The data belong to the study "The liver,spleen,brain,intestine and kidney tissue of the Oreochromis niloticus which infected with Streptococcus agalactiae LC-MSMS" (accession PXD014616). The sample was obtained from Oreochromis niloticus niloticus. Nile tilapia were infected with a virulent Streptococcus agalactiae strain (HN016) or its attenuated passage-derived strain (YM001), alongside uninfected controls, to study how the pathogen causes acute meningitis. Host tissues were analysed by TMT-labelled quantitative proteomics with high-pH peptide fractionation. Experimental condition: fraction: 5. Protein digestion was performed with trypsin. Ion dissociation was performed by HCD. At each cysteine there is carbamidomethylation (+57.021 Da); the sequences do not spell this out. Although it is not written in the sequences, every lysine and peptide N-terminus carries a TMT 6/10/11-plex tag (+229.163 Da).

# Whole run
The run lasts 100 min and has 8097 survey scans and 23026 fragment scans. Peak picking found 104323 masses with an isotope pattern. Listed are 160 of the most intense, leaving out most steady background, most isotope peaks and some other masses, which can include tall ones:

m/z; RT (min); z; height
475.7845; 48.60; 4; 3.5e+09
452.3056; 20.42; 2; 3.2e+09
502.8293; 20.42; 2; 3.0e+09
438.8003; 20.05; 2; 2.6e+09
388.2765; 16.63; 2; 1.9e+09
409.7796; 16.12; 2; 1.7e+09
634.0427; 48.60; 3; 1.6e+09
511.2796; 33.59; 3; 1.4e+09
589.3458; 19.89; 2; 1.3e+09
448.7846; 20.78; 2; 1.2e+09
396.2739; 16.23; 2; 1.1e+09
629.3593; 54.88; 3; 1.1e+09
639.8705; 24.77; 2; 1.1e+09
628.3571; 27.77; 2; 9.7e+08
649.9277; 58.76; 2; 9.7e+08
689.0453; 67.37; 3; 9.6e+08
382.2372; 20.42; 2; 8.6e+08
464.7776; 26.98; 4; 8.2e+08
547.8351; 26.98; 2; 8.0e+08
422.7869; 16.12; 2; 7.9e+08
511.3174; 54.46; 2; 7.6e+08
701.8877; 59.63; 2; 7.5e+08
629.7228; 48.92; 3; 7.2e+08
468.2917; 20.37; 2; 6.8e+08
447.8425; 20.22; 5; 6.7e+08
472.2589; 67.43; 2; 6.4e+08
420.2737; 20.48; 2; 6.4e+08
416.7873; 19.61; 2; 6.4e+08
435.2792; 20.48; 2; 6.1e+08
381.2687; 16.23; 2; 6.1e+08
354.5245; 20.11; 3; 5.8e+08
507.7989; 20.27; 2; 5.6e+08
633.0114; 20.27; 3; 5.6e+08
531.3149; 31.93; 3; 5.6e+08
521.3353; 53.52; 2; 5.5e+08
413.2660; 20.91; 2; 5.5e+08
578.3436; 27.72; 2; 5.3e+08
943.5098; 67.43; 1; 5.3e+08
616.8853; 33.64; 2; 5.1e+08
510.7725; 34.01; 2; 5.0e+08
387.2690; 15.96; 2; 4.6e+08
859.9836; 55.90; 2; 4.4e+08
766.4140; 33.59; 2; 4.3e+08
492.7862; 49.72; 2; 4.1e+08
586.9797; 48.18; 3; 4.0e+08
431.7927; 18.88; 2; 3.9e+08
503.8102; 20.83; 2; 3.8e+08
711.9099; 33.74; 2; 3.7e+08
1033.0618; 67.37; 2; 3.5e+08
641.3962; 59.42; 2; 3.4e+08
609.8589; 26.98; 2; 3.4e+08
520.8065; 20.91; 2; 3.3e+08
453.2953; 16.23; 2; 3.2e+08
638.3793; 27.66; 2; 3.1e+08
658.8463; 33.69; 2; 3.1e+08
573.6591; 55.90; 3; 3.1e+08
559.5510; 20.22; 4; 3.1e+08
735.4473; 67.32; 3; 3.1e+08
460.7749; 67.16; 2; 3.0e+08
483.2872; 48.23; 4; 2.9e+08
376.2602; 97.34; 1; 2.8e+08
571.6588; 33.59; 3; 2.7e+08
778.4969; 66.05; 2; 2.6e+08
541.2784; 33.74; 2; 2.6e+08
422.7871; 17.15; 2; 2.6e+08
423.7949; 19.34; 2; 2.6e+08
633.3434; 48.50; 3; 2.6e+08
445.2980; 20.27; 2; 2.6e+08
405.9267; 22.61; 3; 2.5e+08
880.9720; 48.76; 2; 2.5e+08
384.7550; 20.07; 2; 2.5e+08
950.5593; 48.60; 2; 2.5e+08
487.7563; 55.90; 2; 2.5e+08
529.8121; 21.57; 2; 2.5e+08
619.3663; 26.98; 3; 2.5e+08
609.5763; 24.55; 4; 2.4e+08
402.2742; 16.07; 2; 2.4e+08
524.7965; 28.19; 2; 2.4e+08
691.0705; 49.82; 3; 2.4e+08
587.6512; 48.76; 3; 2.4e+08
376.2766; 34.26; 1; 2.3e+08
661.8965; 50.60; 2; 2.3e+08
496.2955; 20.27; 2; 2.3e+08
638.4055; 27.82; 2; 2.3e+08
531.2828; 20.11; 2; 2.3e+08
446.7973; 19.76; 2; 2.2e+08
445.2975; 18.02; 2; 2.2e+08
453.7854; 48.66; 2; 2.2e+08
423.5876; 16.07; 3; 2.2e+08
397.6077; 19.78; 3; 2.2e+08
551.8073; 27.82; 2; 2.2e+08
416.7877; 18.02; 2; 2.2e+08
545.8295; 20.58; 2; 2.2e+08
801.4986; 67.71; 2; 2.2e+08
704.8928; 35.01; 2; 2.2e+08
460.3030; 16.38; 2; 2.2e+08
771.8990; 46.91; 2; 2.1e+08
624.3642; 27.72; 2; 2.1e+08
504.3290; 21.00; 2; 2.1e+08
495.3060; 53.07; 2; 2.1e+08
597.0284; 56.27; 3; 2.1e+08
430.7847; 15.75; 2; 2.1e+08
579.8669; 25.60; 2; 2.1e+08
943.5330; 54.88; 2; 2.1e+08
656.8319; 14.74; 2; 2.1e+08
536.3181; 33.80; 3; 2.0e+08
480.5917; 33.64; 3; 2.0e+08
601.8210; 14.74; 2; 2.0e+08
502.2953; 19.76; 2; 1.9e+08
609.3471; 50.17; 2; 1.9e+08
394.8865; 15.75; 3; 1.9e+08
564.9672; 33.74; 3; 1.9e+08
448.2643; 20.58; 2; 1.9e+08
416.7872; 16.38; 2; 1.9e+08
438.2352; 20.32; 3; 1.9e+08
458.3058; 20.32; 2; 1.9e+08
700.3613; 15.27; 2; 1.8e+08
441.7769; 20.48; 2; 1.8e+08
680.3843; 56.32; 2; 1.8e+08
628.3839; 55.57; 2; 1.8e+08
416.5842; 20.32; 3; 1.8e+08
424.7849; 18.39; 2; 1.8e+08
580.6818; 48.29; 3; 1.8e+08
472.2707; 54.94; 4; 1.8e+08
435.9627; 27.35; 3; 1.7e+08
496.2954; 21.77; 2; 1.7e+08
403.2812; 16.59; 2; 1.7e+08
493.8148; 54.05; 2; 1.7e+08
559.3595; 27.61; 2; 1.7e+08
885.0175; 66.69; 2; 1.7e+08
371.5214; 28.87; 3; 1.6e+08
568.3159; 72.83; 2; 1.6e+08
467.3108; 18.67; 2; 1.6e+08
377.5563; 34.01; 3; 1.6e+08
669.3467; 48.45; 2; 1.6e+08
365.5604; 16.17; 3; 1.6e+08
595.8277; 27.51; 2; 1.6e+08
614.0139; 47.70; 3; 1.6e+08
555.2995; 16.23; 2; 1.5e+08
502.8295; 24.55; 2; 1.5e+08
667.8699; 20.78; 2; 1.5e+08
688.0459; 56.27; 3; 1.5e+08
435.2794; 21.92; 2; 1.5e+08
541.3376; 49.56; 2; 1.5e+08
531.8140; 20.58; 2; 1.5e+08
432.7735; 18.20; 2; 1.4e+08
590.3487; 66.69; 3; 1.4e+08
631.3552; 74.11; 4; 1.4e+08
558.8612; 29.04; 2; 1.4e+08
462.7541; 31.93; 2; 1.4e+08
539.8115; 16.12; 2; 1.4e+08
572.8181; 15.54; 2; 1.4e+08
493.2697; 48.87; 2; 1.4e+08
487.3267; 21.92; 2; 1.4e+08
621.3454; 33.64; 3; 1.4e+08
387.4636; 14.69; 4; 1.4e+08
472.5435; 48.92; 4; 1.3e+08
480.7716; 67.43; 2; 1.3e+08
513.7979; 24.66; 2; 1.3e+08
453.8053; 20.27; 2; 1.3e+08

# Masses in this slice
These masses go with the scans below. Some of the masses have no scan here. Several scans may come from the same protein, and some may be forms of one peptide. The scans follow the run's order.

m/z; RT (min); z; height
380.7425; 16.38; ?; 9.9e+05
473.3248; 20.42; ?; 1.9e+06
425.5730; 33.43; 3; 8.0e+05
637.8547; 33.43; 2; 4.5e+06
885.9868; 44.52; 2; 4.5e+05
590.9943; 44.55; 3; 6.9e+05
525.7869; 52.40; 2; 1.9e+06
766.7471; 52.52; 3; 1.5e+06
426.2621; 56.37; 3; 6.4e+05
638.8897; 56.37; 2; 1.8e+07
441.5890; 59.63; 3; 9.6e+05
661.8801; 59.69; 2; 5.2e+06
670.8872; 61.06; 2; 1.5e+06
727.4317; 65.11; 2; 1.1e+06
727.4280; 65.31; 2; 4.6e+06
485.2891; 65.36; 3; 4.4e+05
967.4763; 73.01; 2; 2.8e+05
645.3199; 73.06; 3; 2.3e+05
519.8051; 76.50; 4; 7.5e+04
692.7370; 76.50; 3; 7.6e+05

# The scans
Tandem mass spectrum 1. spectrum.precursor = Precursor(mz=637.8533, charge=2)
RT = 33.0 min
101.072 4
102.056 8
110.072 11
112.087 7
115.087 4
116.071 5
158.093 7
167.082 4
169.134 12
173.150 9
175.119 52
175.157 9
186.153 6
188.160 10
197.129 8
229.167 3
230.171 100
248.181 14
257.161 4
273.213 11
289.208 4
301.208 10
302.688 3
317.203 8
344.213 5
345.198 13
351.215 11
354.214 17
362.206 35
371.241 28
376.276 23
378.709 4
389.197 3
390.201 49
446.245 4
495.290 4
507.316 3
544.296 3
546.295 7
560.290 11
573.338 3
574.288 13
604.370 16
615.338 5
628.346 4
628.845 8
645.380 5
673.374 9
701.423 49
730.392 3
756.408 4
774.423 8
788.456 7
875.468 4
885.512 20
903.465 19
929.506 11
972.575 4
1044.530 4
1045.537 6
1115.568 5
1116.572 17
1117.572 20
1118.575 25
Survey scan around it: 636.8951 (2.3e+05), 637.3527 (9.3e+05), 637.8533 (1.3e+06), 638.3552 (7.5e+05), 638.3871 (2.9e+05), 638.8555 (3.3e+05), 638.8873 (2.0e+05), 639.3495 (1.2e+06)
Fragment ions: 376.276 y1 +K; 507.316 y2 +M; 604.370 y3 +P; 701.423 y4 +P; 351.215 y4^2; 788.456 y5 +S; 885.512 y6 +P; 390.201 b1 +C; 574.288 b3 +PS; 362.206 a1; 546.295 a3; 628.845 parent-18^2; 230.171 tag ion
Sequence: CPSPPMK (almost certain, 99%)
Protein: Palmitoyl-protein thioesterase 1 (PPT1, I3K7T1)

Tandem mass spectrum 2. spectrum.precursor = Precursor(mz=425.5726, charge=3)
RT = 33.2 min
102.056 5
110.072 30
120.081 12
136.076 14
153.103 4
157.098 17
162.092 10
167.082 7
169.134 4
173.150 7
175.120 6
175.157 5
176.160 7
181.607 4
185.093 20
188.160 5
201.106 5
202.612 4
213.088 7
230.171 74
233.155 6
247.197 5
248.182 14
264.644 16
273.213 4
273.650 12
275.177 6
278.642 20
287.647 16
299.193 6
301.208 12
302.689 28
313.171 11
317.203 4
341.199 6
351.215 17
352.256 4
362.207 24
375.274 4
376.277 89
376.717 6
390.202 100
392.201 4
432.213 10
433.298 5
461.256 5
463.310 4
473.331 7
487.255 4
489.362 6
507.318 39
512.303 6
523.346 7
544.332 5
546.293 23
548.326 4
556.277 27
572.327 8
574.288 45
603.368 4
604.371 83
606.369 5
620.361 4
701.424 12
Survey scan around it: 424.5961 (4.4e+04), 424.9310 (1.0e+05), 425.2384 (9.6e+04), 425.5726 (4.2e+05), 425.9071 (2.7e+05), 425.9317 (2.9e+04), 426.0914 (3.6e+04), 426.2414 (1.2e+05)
The same neutral mass as scan 1, in a different charge state and at about the same time. Shared peaks include scan 1's b1, b3, y1, y2, y3, y4 and y4^2.
Fragment ions: 376.277 y1 +K; 507.318 y2 +M; 604.371 y3 +P; 302.689 y3^2; 701.424 y4 +P; 351.215 y4^2; 390.202 b1 +C; 487.255 b2 +P; 574.288 b3 +S; 556.277 b3-18; 362.207 a1; 546.293 a3; 157.098 internal-PS-28; 167.082 internal-PS-18; 185.093 internal-PS; 230.171 tag ion
Sequence: CPSPPMK (almost certain, 99%)
Protein: Palmitoyl-protein thioesterase 1 (PPT1, I3K7T1)

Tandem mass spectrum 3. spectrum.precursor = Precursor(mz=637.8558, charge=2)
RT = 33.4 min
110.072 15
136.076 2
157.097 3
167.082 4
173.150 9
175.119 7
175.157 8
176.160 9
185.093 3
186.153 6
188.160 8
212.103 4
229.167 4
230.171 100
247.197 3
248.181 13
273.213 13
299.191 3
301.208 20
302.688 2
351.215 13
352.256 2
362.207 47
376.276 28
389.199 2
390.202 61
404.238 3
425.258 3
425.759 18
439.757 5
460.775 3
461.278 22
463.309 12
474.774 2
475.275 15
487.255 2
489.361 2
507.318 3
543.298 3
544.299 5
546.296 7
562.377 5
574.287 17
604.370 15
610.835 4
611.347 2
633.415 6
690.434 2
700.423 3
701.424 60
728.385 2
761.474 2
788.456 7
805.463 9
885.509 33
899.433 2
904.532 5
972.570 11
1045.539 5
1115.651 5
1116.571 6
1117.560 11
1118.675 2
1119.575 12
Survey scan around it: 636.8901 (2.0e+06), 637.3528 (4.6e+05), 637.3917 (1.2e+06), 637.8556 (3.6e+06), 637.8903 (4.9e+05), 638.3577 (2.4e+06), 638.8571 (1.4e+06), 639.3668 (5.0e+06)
Same neutral mass as scan 2, in a different charge state and at about the same time. Recurring here: that scan's b1, b2, b3, y1, y2, y3, y4 and y4^2.
Fragment ions: 376.276 y1 +K; 507.318 y2 +M; 604.370 y3 +P; 701.424 y4 +P; 351.215 y4^2; 788.456 y5 +S; 885.509 y6 +P; 390.202 b1 +C; 487.255 b2 +P; 574.287 b3 +S; 899.433 b6 +PPM; 362.207 a1; 546.296 a3; 157.097 internal-PS-28; 167.082 internal-PS-18; 185.093 internal-PS; 230.171 tag ion
Sequence: CPSPPMK (almost certain, 99%)
Protein: Palmitoyl-protein thioesterase 1 (PPT1, I3K7T1)

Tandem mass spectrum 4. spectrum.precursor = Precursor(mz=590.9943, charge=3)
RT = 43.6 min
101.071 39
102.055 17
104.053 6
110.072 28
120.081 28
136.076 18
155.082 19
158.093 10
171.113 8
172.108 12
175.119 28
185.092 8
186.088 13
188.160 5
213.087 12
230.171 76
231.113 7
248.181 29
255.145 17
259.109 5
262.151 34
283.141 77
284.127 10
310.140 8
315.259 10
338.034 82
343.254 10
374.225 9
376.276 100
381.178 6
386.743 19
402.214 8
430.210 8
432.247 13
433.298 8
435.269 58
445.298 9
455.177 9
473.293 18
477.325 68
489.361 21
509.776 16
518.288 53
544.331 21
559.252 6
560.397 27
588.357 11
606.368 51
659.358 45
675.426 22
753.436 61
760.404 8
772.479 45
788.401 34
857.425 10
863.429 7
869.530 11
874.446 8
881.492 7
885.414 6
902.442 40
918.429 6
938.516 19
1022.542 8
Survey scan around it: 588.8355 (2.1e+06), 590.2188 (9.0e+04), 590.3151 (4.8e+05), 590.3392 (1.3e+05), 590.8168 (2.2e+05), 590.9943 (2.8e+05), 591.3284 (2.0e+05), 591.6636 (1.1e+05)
Fragment ions: 376.276 y1 +K; 489.361 y2 +L; 560.397 y3 +A; 675.426 y4 +D; 772.479 y5 +P; 386.743 y5^2; 869.530 y6 +P; 435.269 y6^2; 374.225 b2 +GS; 473.293 b3 +V; 544.331 b4 +A; 659.358 b5 +D; 788.401 b6 +E; 902.442 b7 +N; 885.414 b7-17; 445.298 a3; 760.404 a6; 874.446 a7; 284.127 internal-PDA; 310.140 internal-PPD; 381.178 internal-PPDA; 102.055 Imm-E; 230.171 tag ion
Sequence: GSVADENPPDALK (almost certain, 99%)
Protein: Glycogen debranching enzyme (AGL, A0A669CAN1)

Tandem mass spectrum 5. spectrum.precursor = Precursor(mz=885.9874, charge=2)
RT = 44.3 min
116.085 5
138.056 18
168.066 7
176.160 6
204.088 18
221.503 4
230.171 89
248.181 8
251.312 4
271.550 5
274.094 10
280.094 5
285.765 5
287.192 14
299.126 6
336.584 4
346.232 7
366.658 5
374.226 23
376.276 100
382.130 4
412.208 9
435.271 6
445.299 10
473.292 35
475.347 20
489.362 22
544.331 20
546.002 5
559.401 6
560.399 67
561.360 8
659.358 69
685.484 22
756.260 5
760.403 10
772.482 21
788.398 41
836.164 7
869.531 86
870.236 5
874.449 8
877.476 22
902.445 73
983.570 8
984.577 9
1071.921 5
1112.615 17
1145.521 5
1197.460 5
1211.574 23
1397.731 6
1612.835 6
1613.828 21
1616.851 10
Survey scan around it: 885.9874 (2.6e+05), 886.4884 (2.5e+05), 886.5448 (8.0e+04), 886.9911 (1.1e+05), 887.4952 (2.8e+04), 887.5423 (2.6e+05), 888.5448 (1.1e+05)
Same neutral mass as scan 4, at another charge. The peaks in common include that scan's b6, b7, y1, y2, y3, y5, y6 and y6^2.
Fragment ions: 376.276 y1 +K; 489.362 y2 +L; 560.399 y3 +A; 772.482 y5 +PD; 869.531 y6 +P; 435.271 y6^2; 983.570 y7 +N; 1112.615 y8 +E; 287.192 b1 +G; 374.226 b2 +S; 473.292 b3 +V; 544.331 b4 +A; 659.358 b5 +D; 788.398 b6 +E; 902.445 b7 +N; 1211.574 b10 +PPD; 346.232 a2; 445.299 a3; 760.403 a6; 874.449 a7; 877.476 parent-17^2; 230.171 tag ion; 984.577 y7 isotope
Sequence: GSVADENPPDALK (almost certain, 99%)
Protein: Glycogen debranching enzyme (AGL, A0A669CAN1)

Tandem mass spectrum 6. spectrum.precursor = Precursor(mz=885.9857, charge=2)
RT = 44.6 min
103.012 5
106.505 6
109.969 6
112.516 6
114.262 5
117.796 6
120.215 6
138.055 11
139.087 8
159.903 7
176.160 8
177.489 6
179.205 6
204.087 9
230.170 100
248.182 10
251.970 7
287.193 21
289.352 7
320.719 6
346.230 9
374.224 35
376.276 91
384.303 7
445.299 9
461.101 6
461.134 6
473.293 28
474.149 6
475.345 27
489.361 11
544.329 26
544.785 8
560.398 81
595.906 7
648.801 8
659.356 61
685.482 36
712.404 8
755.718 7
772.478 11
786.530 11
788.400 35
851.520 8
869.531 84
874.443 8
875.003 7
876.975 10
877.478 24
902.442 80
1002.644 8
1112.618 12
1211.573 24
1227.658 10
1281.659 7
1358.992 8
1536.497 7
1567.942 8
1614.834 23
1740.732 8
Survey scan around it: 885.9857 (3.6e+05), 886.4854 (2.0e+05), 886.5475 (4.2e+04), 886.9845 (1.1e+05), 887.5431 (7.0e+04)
Same precursor as scan 5 and at about the same time. Recurring here: scan 5's b7, b10, y1, y2, y3, y5, y6 and y8.
Fragment ions: 376.276 y1 +K; 489.361 y2 +L; 560.398 y3 +A; 772.478 y5 +PD; 869.531 y6 +P; 1112.618 y8 +EN; 287.193 b1 +G; 374.224 b2 +S; 473.293 b3 +V; 544.329 b4 +A; 659.356 b5 +D; 788.400 b6 +E; 902.442 b7 +N; 1211.573 b10 +PPD; 851.520 y6-18; 1281.659 y10-17; 346.230 a2; 445.299 a3; 874.443 a7; 876.975 parent-18^2; 877.478 parent-17^2; 230.170 tag ion
Sequence: GSVADENPPDALK (almost certain, 99%)
Protein: Glycogen debranching enzyme (AGL, A0A669CAN1)

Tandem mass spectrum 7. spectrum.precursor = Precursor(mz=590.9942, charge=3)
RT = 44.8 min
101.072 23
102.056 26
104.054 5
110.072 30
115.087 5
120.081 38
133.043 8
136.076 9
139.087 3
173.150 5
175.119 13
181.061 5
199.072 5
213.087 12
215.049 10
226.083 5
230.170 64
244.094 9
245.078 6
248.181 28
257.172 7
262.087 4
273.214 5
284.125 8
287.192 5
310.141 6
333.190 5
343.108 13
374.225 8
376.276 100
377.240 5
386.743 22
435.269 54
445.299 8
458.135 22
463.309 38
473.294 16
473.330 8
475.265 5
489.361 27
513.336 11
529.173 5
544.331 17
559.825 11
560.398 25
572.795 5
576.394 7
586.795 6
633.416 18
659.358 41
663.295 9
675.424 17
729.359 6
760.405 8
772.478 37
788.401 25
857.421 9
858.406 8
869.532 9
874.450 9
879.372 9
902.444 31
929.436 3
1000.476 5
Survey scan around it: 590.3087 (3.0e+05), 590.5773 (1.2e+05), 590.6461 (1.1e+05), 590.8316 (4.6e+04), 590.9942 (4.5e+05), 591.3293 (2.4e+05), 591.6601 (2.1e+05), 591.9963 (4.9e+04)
Same precursor as scan 4. Shared peaks include that scan's y1, y2, y3, y4, y5, y5^2, y6 and y6^2.
Fragment ions: 376.276 y1 +K; 489.361 y2 +L; 560.398 y3 +A; 675.424 y4 +D; 772.478 y5 +P; 386.743 y5^2; 869.532 y6 +P; 435.269 y6^2; 287.192 b1 +G; 374.225 b2 +S; 473.294 b3 +V; 544.331 b4 +A; 659.358 b5 +D; 788.401 b6 +E; 902.444 b7 +N; 445.299 a3; 760.405 a6; 874.450 a7; 213.087 internal-PD; 226.083 internal-EN-18; 244.094 internal-EN; 245.078 internal-DE; 284.125 internal-PDA; 310.141 internal-PPD; 102.056 Imm-E; 230.170 tag ion
Sequence: GSVADENPPDALK (almost certain, 99%)
Protein: Glycogen debranching enzyme (AGL, A0A669CAN1)

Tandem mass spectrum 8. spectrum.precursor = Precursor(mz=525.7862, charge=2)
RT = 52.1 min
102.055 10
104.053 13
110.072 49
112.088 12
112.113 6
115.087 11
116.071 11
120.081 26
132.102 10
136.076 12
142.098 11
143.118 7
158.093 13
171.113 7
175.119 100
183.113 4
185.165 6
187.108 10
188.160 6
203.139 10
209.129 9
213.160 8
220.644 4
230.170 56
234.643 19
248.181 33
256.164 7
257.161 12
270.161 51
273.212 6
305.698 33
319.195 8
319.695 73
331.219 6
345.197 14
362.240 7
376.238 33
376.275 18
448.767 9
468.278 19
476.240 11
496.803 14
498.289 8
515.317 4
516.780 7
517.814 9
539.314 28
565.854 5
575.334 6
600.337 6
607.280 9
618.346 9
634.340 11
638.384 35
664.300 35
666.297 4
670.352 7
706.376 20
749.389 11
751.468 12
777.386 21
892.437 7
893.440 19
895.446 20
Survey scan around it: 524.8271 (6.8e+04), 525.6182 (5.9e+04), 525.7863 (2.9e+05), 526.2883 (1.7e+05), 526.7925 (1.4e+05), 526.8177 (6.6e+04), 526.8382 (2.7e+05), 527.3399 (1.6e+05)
Fragment ions: 175.119 y1 +R; 575.334 y5; 706.376 y6 +M; 345.197 b1 +D; 476.240 b2 +M; 607.280 b3 +M; 664.300 b4 +G; 777.386 b5 +L; 158.093 y1-17; 257.161 y2-17; 749.389 a5; 516.780 parent-18^2; 104.053 Imm-M; 112.088 Imm-R-17; 230.170 tag ion
Sequence: DMMGLVR (almost certain, 99%)
Protein: Secretagogin (SCGN, A0A669DR88)

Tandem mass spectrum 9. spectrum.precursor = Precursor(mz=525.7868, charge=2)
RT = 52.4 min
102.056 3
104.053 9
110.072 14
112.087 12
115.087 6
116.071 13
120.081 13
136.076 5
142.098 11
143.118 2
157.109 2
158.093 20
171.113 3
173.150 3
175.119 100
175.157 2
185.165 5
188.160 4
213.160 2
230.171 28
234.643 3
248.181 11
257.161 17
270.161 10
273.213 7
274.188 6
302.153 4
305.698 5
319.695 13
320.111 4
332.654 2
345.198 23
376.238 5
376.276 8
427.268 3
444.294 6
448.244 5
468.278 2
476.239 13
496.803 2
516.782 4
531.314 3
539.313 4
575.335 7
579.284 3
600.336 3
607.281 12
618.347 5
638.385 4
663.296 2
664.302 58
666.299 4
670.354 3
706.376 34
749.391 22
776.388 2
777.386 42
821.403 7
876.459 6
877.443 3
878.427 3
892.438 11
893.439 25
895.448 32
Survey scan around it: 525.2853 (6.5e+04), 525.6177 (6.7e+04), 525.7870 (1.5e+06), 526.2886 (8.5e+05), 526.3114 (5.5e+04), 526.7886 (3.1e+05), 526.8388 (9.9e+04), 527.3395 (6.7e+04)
Same precursor as scan 8 and at about the same time. Recurring here: scan 8's b1, b2, b3, b4, b5, y1, y5 and y6.
Fragment ions: 175.119 y1 +R; 274.188 y2 +V; 444.294 y4 +GL; 575.335 y5 +M; 706.376 y6 +M; 345.198 b1 +D; 476.239 b2 +M; 607.281 b3 +M; 664.302 b4 +G; 777.386 b5 +L; 876.459 b6 +V; 157.109 y1-18; 158.093 y1-17; 257.161 y2-17; 427.268 y4-17; 448.244 a2; 579.284 a3; 749.391 a5; 516.782 parent-18^2; 143.118 internal-GL-28; 171.113 internal-GL; 185.165 internal-LV-28; 213.160 internal-LV; 302.153 internal-MGL; 320.111 internal-MMG; 104.053 Imm-M; 112.087 Imm-R-17; 230.171 tag ion
Sequence: DMMGLVR (almost certain, 99%)
Protein: Secretagogin (SCGN, A0A669DR88)

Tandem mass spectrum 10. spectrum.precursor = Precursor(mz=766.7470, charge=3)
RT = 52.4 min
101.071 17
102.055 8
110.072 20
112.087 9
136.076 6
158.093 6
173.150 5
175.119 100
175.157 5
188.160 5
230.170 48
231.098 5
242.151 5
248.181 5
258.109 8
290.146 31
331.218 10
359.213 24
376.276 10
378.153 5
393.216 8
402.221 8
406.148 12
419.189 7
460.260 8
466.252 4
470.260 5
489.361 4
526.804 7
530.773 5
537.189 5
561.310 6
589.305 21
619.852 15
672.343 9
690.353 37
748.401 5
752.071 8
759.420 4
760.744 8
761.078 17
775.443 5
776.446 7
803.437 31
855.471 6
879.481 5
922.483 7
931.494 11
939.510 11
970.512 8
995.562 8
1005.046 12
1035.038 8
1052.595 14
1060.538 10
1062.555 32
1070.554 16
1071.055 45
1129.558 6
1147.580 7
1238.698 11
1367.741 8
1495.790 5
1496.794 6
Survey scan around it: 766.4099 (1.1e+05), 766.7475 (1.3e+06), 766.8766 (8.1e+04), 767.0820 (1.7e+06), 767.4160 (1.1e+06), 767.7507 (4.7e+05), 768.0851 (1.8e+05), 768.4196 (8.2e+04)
Fragment ions: 175.119 y1 +R; 290.146 y2 +D; 419.189 y3 +E; 776.446 y4 +K; 939.510 y5 +Y; 470.260 y5^2; 1052.595 y6 +L; 526.804 y6^2; 1238.698 y8 +SV; 619.852 y8^2; 1367.741 y9 +E; 1495.790 y10 +Q; 748.401 y10^2; 855.471 y12^2 +TL; 970.512 y14^2 +TE; 359.213 b1 +E; 460.260 b2 +T; 589.305 b3 +E; 690.353 b4 +T; 803.437 b5 +L; 931.494 b6 +Q; 1060.538 b7 +E; 1147.580 b8 +S; 1005.046 b13^2; 1062.555 b14^2 +D; 158.093 y1-17; 759.420 y4-17; 922.483 y5-17; 672.343 b4-18; 1129.558 b8-18; 331.218 a1; 561.310 a3; 775.443 a5; 760.744 parent-18^3; 761.078 parent-17^3; 231.098 internal-TE; 242.151 internal-LQ; 258.109 internal-QE; 101.071 Imm-Q; 102.055 Imm-E; 112.087 Imm-R-17; 136.076 Imm-Y; 230.170 tag ion; 1496.794 y10 isotope
Sequence: ETETLQESVLYKEDR (almost certain, 99%)
Protein: Palmitoyl-protein thioesterase 1 (PPT1, I3K7T1)

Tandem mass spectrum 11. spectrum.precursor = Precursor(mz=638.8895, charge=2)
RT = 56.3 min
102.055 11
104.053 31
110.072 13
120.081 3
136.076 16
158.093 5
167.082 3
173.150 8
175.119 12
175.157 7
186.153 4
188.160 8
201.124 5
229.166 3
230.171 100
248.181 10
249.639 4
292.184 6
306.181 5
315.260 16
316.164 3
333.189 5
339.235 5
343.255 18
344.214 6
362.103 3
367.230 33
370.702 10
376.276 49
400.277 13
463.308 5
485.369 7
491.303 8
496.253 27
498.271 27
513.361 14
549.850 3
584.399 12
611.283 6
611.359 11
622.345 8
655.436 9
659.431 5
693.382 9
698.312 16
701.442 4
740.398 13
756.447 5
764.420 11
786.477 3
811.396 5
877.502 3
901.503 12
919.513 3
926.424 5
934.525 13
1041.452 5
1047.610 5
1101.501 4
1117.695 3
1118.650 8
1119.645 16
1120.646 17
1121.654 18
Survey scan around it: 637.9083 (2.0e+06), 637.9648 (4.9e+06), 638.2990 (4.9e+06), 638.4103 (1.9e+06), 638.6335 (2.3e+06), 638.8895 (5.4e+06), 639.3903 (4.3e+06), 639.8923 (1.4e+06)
Fragment ions: 376.276 y1 +K; 491.303 y2 +D; 622.345 y3 +M; 693.382 y4 +A; 764.420 y5 +A; 877.502 y6 +L; 934.525 y7 +G; 343.255 b1 +L; 400.277 b2 +G; 513.361 b3 +L; 584.399 b4 +A; 655.436 b5 +A; 786.477 b6 +M; 901.503 b7 +D; 315.260 a1; 485.369 a3; 104.053 Imm-M; 230.171 tag ion
Sequence: LGLAAMDK (almost certain, 99%)
Protein: Palmitoyl-protein thioesterase 1 (PPT1, I3K7T1)

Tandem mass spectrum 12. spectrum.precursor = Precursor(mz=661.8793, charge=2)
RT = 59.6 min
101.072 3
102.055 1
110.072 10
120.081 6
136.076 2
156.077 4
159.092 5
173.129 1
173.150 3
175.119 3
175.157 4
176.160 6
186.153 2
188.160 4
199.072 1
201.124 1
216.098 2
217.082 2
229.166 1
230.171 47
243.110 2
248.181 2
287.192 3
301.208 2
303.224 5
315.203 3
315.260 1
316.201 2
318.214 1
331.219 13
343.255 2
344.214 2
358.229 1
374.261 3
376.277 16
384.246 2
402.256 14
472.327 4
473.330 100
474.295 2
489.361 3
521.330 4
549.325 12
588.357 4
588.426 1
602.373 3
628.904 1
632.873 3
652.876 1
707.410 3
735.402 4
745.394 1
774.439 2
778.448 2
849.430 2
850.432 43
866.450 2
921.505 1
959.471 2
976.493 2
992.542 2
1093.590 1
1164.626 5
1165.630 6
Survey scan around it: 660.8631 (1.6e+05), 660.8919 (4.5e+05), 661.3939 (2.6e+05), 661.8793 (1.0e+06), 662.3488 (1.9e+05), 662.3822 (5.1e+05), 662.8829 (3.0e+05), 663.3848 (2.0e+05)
Fragment ions: 376.277 y1 +K; 473.330 y2 +P; 588.357 y3 +D; 774.439 y4 +W; 921.505 y5 +F; 992.542 y6 +A; 331.219 b1 +T; 402.256 b2 +A; 549.325 b3 +F; 735.402 b4 +W; 850.432 b5 +D; 384.246 b2-18; 303.224 a1; 374.261 a2; 521.330 a3; 707.410 a4; 652.876 parent-18^2; 120.081 Imm-F; 159.092 Imm-W; 230.171 tag ion
Sequence: TAFWDPK (almost certain, 99%)
Protein: Glycogen debranching enzyme (AGL, A0A669CAN1)

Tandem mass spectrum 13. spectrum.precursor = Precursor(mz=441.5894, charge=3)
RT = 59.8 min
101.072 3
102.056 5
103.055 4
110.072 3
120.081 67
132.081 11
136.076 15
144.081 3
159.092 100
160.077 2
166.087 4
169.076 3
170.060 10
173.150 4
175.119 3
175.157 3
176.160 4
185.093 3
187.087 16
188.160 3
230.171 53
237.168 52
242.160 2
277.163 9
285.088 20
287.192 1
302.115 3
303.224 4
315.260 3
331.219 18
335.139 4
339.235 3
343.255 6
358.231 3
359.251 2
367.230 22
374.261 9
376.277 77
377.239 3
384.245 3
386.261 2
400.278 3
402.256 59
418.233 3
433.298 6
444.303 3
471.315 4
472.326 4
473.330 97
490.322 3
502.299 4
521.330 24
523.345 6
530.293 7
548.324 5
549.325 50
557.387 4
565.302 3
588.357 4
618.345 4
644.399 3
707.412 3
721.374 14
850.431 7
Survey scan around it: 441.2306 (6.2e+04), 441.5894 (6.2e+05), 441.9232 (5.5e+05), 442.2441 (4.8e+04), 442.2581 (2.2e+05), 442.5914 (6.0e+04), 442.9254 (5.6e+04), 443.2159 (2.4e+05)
The same neutral mass as scan 12, in a different charge state and at about the same time. Shared peaks include that scan's b1, b2, b3, b5, y1, y2 and y3.
Fragment ions: 376.277 y1 +K; 473.330 y2 +P; 237.168 y2^2; 588.357 y3 +D; 331.219 b1 +T; 402.256 b2 +A; 549.325 b3 +F; 850.431 b5 +WD; 359.251 y1-17; 384.245 b2-18; 303.224 a1; 374.261 a2; 521.330 a3; 302.115 internal-WD; 120.081 Imm-F; 159.092 Imm-W; 230.171 tag ion
Sequence: TAFWDPK (highly likely, 95%)
Protein: Glycogen debranching enzyme (AGL, A0A669CAN1)

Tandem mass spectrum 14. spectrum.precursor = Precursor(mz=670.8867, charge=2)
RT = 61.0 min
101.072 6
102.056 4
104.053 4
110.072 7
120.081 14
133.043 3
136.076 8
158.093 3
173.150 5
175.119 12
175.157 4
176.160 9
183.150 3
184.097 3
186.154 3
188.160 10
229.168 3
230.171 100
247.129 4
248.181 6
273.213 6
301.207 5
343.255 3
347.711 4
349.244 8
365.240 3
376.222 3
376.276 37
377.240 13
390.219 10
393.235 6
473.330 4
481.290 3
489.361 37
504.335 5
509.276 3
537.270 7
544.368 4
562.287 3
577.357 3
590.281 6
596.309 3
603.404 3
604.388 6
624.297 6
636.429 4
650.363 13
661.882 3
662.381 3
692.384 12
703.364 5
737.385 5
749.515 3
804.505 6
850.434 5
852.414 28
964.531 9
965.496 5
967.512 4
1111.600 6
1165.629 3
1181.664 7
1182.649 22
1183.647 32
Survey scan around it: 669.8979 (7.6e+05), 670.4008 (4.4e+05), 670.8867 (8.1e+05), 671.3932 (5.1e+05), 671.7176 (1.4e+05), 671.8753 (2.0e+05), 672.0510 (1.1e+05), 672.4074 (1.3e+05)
Fragment ions: 376.276 y1 +K; 489.361 y2 +L; 604.388 y3 +D; 804.505 y5 +SL; 964.531 y6 +C; 377.240 b1 +F; 537.270 b2 +C; 624.297 b3 +S; 737.385 b4 +L; 852.414 b5 +D; 965.496 b6 +L; 349.244 a1; 509.276 a2; 596.309 a3; 661.882 parent-18^2; 120.081 Imm-F; 133.043 Imm-C(cam); 230.171 tag ion; 662.381 parent-18^2 isotope
Sequence: FCSLDLK (highly likely, 95%)
Protein: Glycogen debranching enzyme (AGL, A0A669CAN1)

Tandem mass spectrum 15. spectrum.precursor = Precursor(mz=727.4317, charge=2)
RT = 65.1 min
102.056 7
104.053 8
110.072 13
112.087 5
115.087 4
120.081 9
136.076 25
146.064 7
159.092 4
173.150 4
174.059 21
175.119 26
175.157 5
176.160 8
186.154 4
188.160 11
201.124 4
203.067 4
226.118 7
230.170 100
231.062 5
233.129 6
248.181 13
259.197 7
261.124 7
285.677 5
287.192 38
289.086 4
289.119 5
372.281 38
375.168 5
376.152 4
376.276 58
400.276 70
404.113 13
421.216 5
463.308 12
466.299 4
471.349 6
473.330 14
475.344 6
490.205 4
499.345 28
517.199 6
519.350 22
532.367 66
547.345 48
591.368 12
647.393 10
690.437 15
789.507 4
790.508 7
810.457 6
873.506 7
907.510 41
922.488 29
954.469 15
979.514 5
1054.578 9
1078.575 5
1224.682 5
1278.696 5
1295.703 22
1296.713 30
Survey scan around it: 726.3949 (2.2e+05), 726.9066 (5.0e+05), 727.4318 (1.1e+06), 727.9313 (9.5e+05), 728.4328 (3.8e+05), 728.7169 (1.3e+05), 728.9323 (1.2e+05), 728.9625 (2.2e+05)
Fragment ions: 376.276 y1 +K; 475.344 y2 +V; 532.367 y3 +G; 647.393 y4 +D; 810.457 y5 +Y; 907.510 y6 +P; 1054.578 y7 +F; 287.192 b1 +G; 400.276 b2 +L; 547.345 b3 +F; 922.488 b6 +PYD; 979.514 b7 +G; 1078.575 b8 +V; 259.197 a1; 372.281 a2; 519.350 a3; 233.129 internal-PY-28; 261.124 internal-PY; 376.152 internal-PYD; 120.081 Imm-F; 136.076 Imm-Y; 230.170 tag ion
Sequence: GLFPYDGVK (highly likely, 90%)
Protein: Glycogen debranching enzyme (AGL, A0A669CAN1)
Likely co-fragmented peptide: GLVPYNYLER, 2+, precursor 726.91. Ions: 175.119 y1; 499.345 b3; 873.506 b6; 954.469 y7; 1278.696 b9

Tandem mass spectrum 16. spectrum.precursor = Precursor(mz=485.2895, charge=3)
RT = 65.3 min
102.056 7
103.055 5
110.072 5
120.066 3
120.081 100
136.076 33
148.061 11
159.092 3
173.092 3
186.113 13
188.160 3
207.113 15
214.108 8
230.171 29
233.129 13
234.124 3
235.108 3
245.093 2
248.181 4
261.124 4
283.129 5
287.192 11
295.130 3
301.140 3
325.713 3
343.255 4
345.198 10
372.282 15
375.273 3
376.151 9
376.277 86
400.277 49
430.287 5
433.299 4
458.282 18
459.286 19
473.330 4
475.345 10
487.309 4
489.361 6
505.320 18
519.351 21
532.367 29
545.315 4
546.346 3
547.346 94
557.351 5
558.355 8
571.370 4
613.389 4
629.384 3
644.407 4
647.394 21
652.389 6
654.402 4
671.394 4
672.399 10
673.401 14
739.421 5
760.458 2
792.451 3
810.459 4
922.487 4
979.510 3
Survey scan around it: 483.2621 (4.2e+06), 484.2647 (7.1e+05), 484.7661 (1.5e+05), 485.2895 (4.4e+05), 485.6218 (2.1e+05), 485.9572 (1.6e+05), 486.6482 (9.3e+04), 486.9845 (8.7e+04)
The same neutral mass as scan 15, in a different charge state and at about the same time. The peaks in common include that scan's b3, b6, b7, y1, y2, y3, y4 and y5.
Fragment ions: 376.277 y1 +K; 475.345 y2 +V; 532.367 y3 +G; 647.394 y4 +D; 810.459 y5 +Y; 287.192 b1 +G; 400.277 b2 +L; 547.346 b3 +F; 922.487 b6 +PYD; 979.510 b7 +G; 629.384 y4-18; 792.451 y5-18; 372.282 a2; 519.351 a3; 233.129 internal-PY-28; 261.124 internal-PY; 376.151 internal-PYD; 120.081 Imm-F; 136.076 Imm-Y; 230.171 tag ion
Sequence: GLFPYDGVK (almost certain, 99%)
Protein: Glycogen debranching enzyme (AGL, A0A669CAN1)

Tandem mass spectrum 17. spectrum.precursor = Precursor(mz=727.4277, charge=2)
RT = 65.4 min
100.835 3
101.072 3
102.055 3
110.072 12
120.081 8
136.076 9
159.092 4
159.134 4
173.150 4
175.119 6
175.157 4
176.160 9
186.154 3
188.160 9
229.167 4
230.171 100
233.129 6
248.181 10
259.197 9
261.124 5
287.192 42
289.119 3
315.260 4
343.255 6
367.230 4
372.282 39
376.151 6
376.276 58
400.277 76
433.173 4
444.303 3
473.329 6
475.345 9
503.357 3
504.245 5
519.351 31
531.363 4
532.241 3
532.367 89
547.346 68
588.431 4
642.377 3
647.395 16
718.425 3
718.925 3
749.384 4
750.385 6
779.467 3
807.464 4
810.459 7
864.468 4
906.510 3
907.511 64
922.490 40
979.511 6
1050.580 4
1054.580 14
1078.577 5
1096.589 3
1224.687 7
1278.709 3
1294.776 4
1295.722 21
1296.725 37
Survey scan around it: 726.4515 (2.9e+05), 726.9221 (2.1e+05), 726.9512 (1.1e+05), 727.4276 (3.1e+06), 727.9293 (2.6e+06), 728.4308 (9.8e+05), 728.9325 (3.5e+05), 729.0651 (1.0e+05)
Same neutral mass as scan 16, at another charge and at about the same time. Recurring here: that scan's b3, b6, b7, y1, y2, y3, y4 and y5.
Fragment ions: 376.276 y1 +K; 475.345 y2 +V; 532.367 y3 +G; 647.395 y4 +D; 810.459 y5 +Y; 907.511 y6 +P; 1054.580 y7 +F; 287.192 b1 +G; 400.277 b2 +L; 547.346 b3 +F; 807.464 b5 +PY; 922.490 b6 +D; 979.511 b7 +G; 1078.577 b8 +V; 259.197 a1; 372.282 a2; 519.351 a3; 779.467 a5; 1050.580 a8; 718.425 parent-18^2; 233.129 internal-PY-28; 261.124 internal-PY; 376.151 internal-PYD; 433.173 internal-PYDG; 532.241 internal-PYDGV; 120.081 Imm-F; 136.076 Imm-Y; 230.171 tag ion; 718.925 parent-18^2 isotope
Sequence: GLFPYDGVK (almost certain, 99%)
Protein: Glycogen debranching enzyme (AGL, A0A669CAN1)

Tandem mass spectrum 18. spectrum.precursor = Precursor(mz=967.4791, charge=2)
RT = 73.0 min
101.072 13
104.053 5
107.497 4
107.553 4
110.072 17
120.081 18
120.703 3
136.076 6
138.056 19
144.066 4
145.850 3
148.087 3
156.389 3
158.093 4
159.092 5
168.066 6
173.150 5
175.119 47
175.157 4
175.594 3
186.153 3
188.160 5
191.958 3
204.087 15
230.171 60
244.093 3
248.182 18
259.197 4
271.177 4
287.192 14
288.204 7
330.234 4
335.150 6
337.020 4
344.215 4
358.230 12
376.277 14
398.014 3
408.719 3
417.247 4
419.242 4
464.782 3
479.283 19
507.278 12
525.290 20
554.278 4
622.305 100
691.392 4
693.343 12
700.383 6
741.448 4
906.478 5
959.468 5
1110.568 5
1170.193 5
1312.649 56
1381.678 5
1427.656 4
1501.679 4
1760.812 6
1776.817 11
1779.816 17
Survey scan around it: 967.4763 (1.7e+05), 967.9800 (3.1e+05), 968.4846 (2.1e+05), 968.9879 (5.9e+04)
Fragment ions: 175.119 y1 +R; 288.204 y2 +L; 691.392 y6; 906.478 y8 +SQ; 1110.568 y10 +GF; 1312.649 y12 +AM; 287.192 b1 +G; 344.215 b2 +G; 507.278 b3 +Y; 622.305 b4 +N(deam); 693.343 b5 +A; 158.093 y1-17; 271.177 y2-17; 259.197 a1; 479.283 a3; 101.072 Imm-Q; 104.053 Imm-M; 120.081 Imm-F; 136.076 Imm-Y; 230.171 tag ion
Sequence: GGYN(deam)AMGFSQGAQFLR (almost certain, 99%)
Protein: Palmitoyl-protein thioesterase 1 (PPT1, I3K7T1)

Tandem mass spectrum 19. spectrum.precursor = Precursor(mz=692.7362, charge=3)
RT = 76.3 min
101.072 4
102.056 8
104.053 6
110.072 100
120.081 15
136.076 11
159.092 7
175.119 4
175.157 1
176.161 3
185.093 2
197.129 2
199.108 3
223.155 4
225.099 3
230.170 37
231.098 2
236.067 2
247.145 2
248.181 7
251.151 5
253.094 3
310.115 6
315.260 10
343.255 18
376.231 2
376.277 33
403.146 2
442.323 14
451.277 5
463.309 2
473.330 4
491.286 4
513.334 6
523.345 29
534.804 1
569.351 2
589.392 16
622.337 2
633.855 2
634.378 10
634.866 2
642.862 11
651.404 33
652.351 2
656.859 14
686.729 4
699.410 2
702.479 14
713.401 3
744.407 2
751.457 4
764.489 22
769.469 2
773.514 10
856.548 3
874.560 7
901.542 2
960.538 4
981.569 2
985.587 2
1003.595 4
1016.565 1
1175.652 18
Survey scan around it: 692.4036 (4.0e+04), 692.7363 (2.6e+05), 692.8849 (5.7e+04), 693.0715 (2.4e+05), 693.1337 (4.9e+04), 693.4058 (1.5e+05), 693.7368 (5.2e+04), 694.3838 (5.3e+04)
Fragment ions: 376.277 y1 +K; 523.345 y2 +F; 651.404 y3 +Q; 764.489 y4 +L; 901.542 y5 +H; 451.277 y5^2; 1016.565 y6 +D; 652.351 y9^2 +TEG; 744.407 y11^2 +LA; 343.255 b1 +L; 442.323 b2 +V; 589.392 b3 +F; 702.479 b4 +L; 773.514 b5 +A; 874.560 b6 +T; 1003.595 b7 +E; 1175.652 b9 +GD; 656.859 b10^2 +H; 713.401 b11^2 +L; 634.378 y3-17; 856.548 b6-18; 985.587 b7-18; 315.260 a1; 686.729 parent-18^3; 223.155 internal-HL-28; 225.099 internal-DH-28; 231.098 internal-TE; 247.145 internal-VF; 251.151 internal-HL; 253.094 internal-DH; 310.115 internal-GDH; 403.146 internal-TEGD; 101.072 Imm-Q; 102.056 Imm-E; 110.072 Imm-H; 120.081 Imm-F; 230.170 tag ion
Sequence: LVFLATEGDHLQFK (almost certain, 99%)
Protein: Palmitoyl-protein thioesterase 1 (PPT1, I3K7T1)

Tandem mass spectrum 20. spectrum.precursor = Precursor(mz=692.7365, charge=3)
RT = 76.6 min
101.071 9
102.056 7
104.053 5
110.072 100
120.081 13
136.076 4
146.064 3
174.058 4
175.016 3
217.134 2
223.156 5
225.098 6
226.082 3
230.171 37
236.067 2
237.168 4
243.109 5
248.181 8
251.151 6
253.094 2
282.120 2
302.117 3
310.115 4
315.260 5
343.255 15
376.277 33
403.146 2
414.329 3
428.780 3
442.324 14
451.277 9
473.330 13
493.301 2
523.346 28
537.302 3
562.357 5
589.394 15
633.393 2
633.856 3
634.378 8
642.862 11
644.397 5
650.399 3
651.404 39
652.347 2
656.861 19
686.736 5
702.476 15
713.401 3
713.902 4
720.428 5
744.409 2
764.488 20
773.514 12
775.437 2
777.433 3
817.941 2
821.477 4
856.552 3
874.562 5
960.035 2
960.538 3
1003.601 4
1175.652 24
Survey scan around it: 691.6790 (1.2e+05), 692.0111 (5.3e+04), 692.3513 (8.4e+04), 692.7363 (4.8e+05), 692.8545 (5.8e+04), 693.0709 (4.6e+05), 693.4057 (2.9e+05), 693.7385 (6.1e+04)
The same precursor as scan 19 and at about the same time. Shared peaks include that scan's b11^2, y1, y2, y3, y4, y5^2, y9^2 and y11^2.
Fragment ions: 376.277 y1 +K; 523.346 y2 +F; 651.404 y3 +Q; 764.488 y4 +L; 451.277 y5^2 +H; 537.302 y7^2 +GD; 652.347 y9^2 +TE; 744.409 y11^2 +LA; 817.941 y12^2 +F; 343.255 b1 +L; 442.324 b2 +V; 589.394 b3 +F; 702.476 b4 +L; 773.514 b5 +A; 874.562 b6 +T; 1003.601 b7 +E; 1175.652 b9 +GD; 656.861 b10^2 +H; 713.401 b11^2 +L; 777.433 b12^2 +Q; 633.393 y3-18; 634.378 y3-17; 856.552 b6-18; 315.260 a1; 414.329 a2; 686.736 parent-18^3; 223.156 internal-HL-28; 225.098 internal-DH-28; 251.151 internal-HL; 253.094 internal-DH; 310.115 internal-GDH; 403.146 internal-TEGD; 101.071 Imm-Q; 102.056 Imm-E; 110.072 Imm-H; 120.081 Imm-F; 230.171 tag ion; 713.902 b11^2 isotope
Sequence: LVFLATEGDHLQFK (almost certain, 99%)
Protein: Palmitoyl-protein thioesterase 1 (PPT1, I3K7T1)

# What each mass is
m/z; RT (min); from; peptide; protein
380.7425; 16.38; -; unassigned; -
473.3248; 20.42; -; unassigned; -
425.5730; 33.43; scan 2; CPSPPMK; PPT1
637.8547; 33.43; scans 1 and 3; CPSPPMK; PPT1
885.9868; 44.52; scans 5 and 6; GSVADENPPDALK; AGL
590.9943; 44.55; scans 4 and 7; GSVADENPPDALK; AGL
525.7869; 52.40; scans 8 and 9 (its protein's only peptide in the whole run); DMMGLVR; SCGN (rests on one peptide)
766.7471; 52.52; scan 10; ETETLQESVLYKEDR; PPT1
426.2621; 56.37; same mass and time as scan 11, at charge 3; LGLAAMDK; PPT1
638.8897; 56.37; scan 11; LGLAAMDK; PPT1
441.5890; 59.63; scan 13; TAFWDPK; AGL
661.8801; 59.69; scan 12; TAFWDPK; AGL
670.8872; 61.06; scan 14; FCSLDLK; AGL
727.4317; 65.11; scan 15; GLFPYDGVK; AGL
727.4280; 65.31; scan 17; GLFPYDGVK; AGL
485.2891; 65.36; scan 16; GLFPYDGVK; AGL
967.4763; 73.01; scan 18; GGYN(deam)AMGFSQGAQFLR; PPT1
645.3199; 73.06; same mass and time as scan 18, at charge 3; GGYN(deam)AMGFSQGAQFLR; PPT1
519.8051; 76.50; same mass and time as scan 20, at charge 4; LVFLATEGDHLQFK; PPT1
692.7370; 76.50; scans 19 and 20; LVFLATEGDHLQFK; PPT1

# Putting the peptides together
- Scans 1, 2, 3, 10, 11, 18, 19 and 20: 5 peptides of Palmitoyl-protein thioesterase 1 (PPT1, I3K7T1). These scans cover residues 104-119, 125-131, 251-273 and 277-290 of its 303 residues.
- Scans 4, 5, 6, 7, 12, 13, 14, 15, 16 and 17: 4 peptides of Glycogen debranching enzyme (AGL, A0A669CAN1). These scans cover residues 82-88, 753-759, 881-893 and 1308-1316 of its 1536 residues.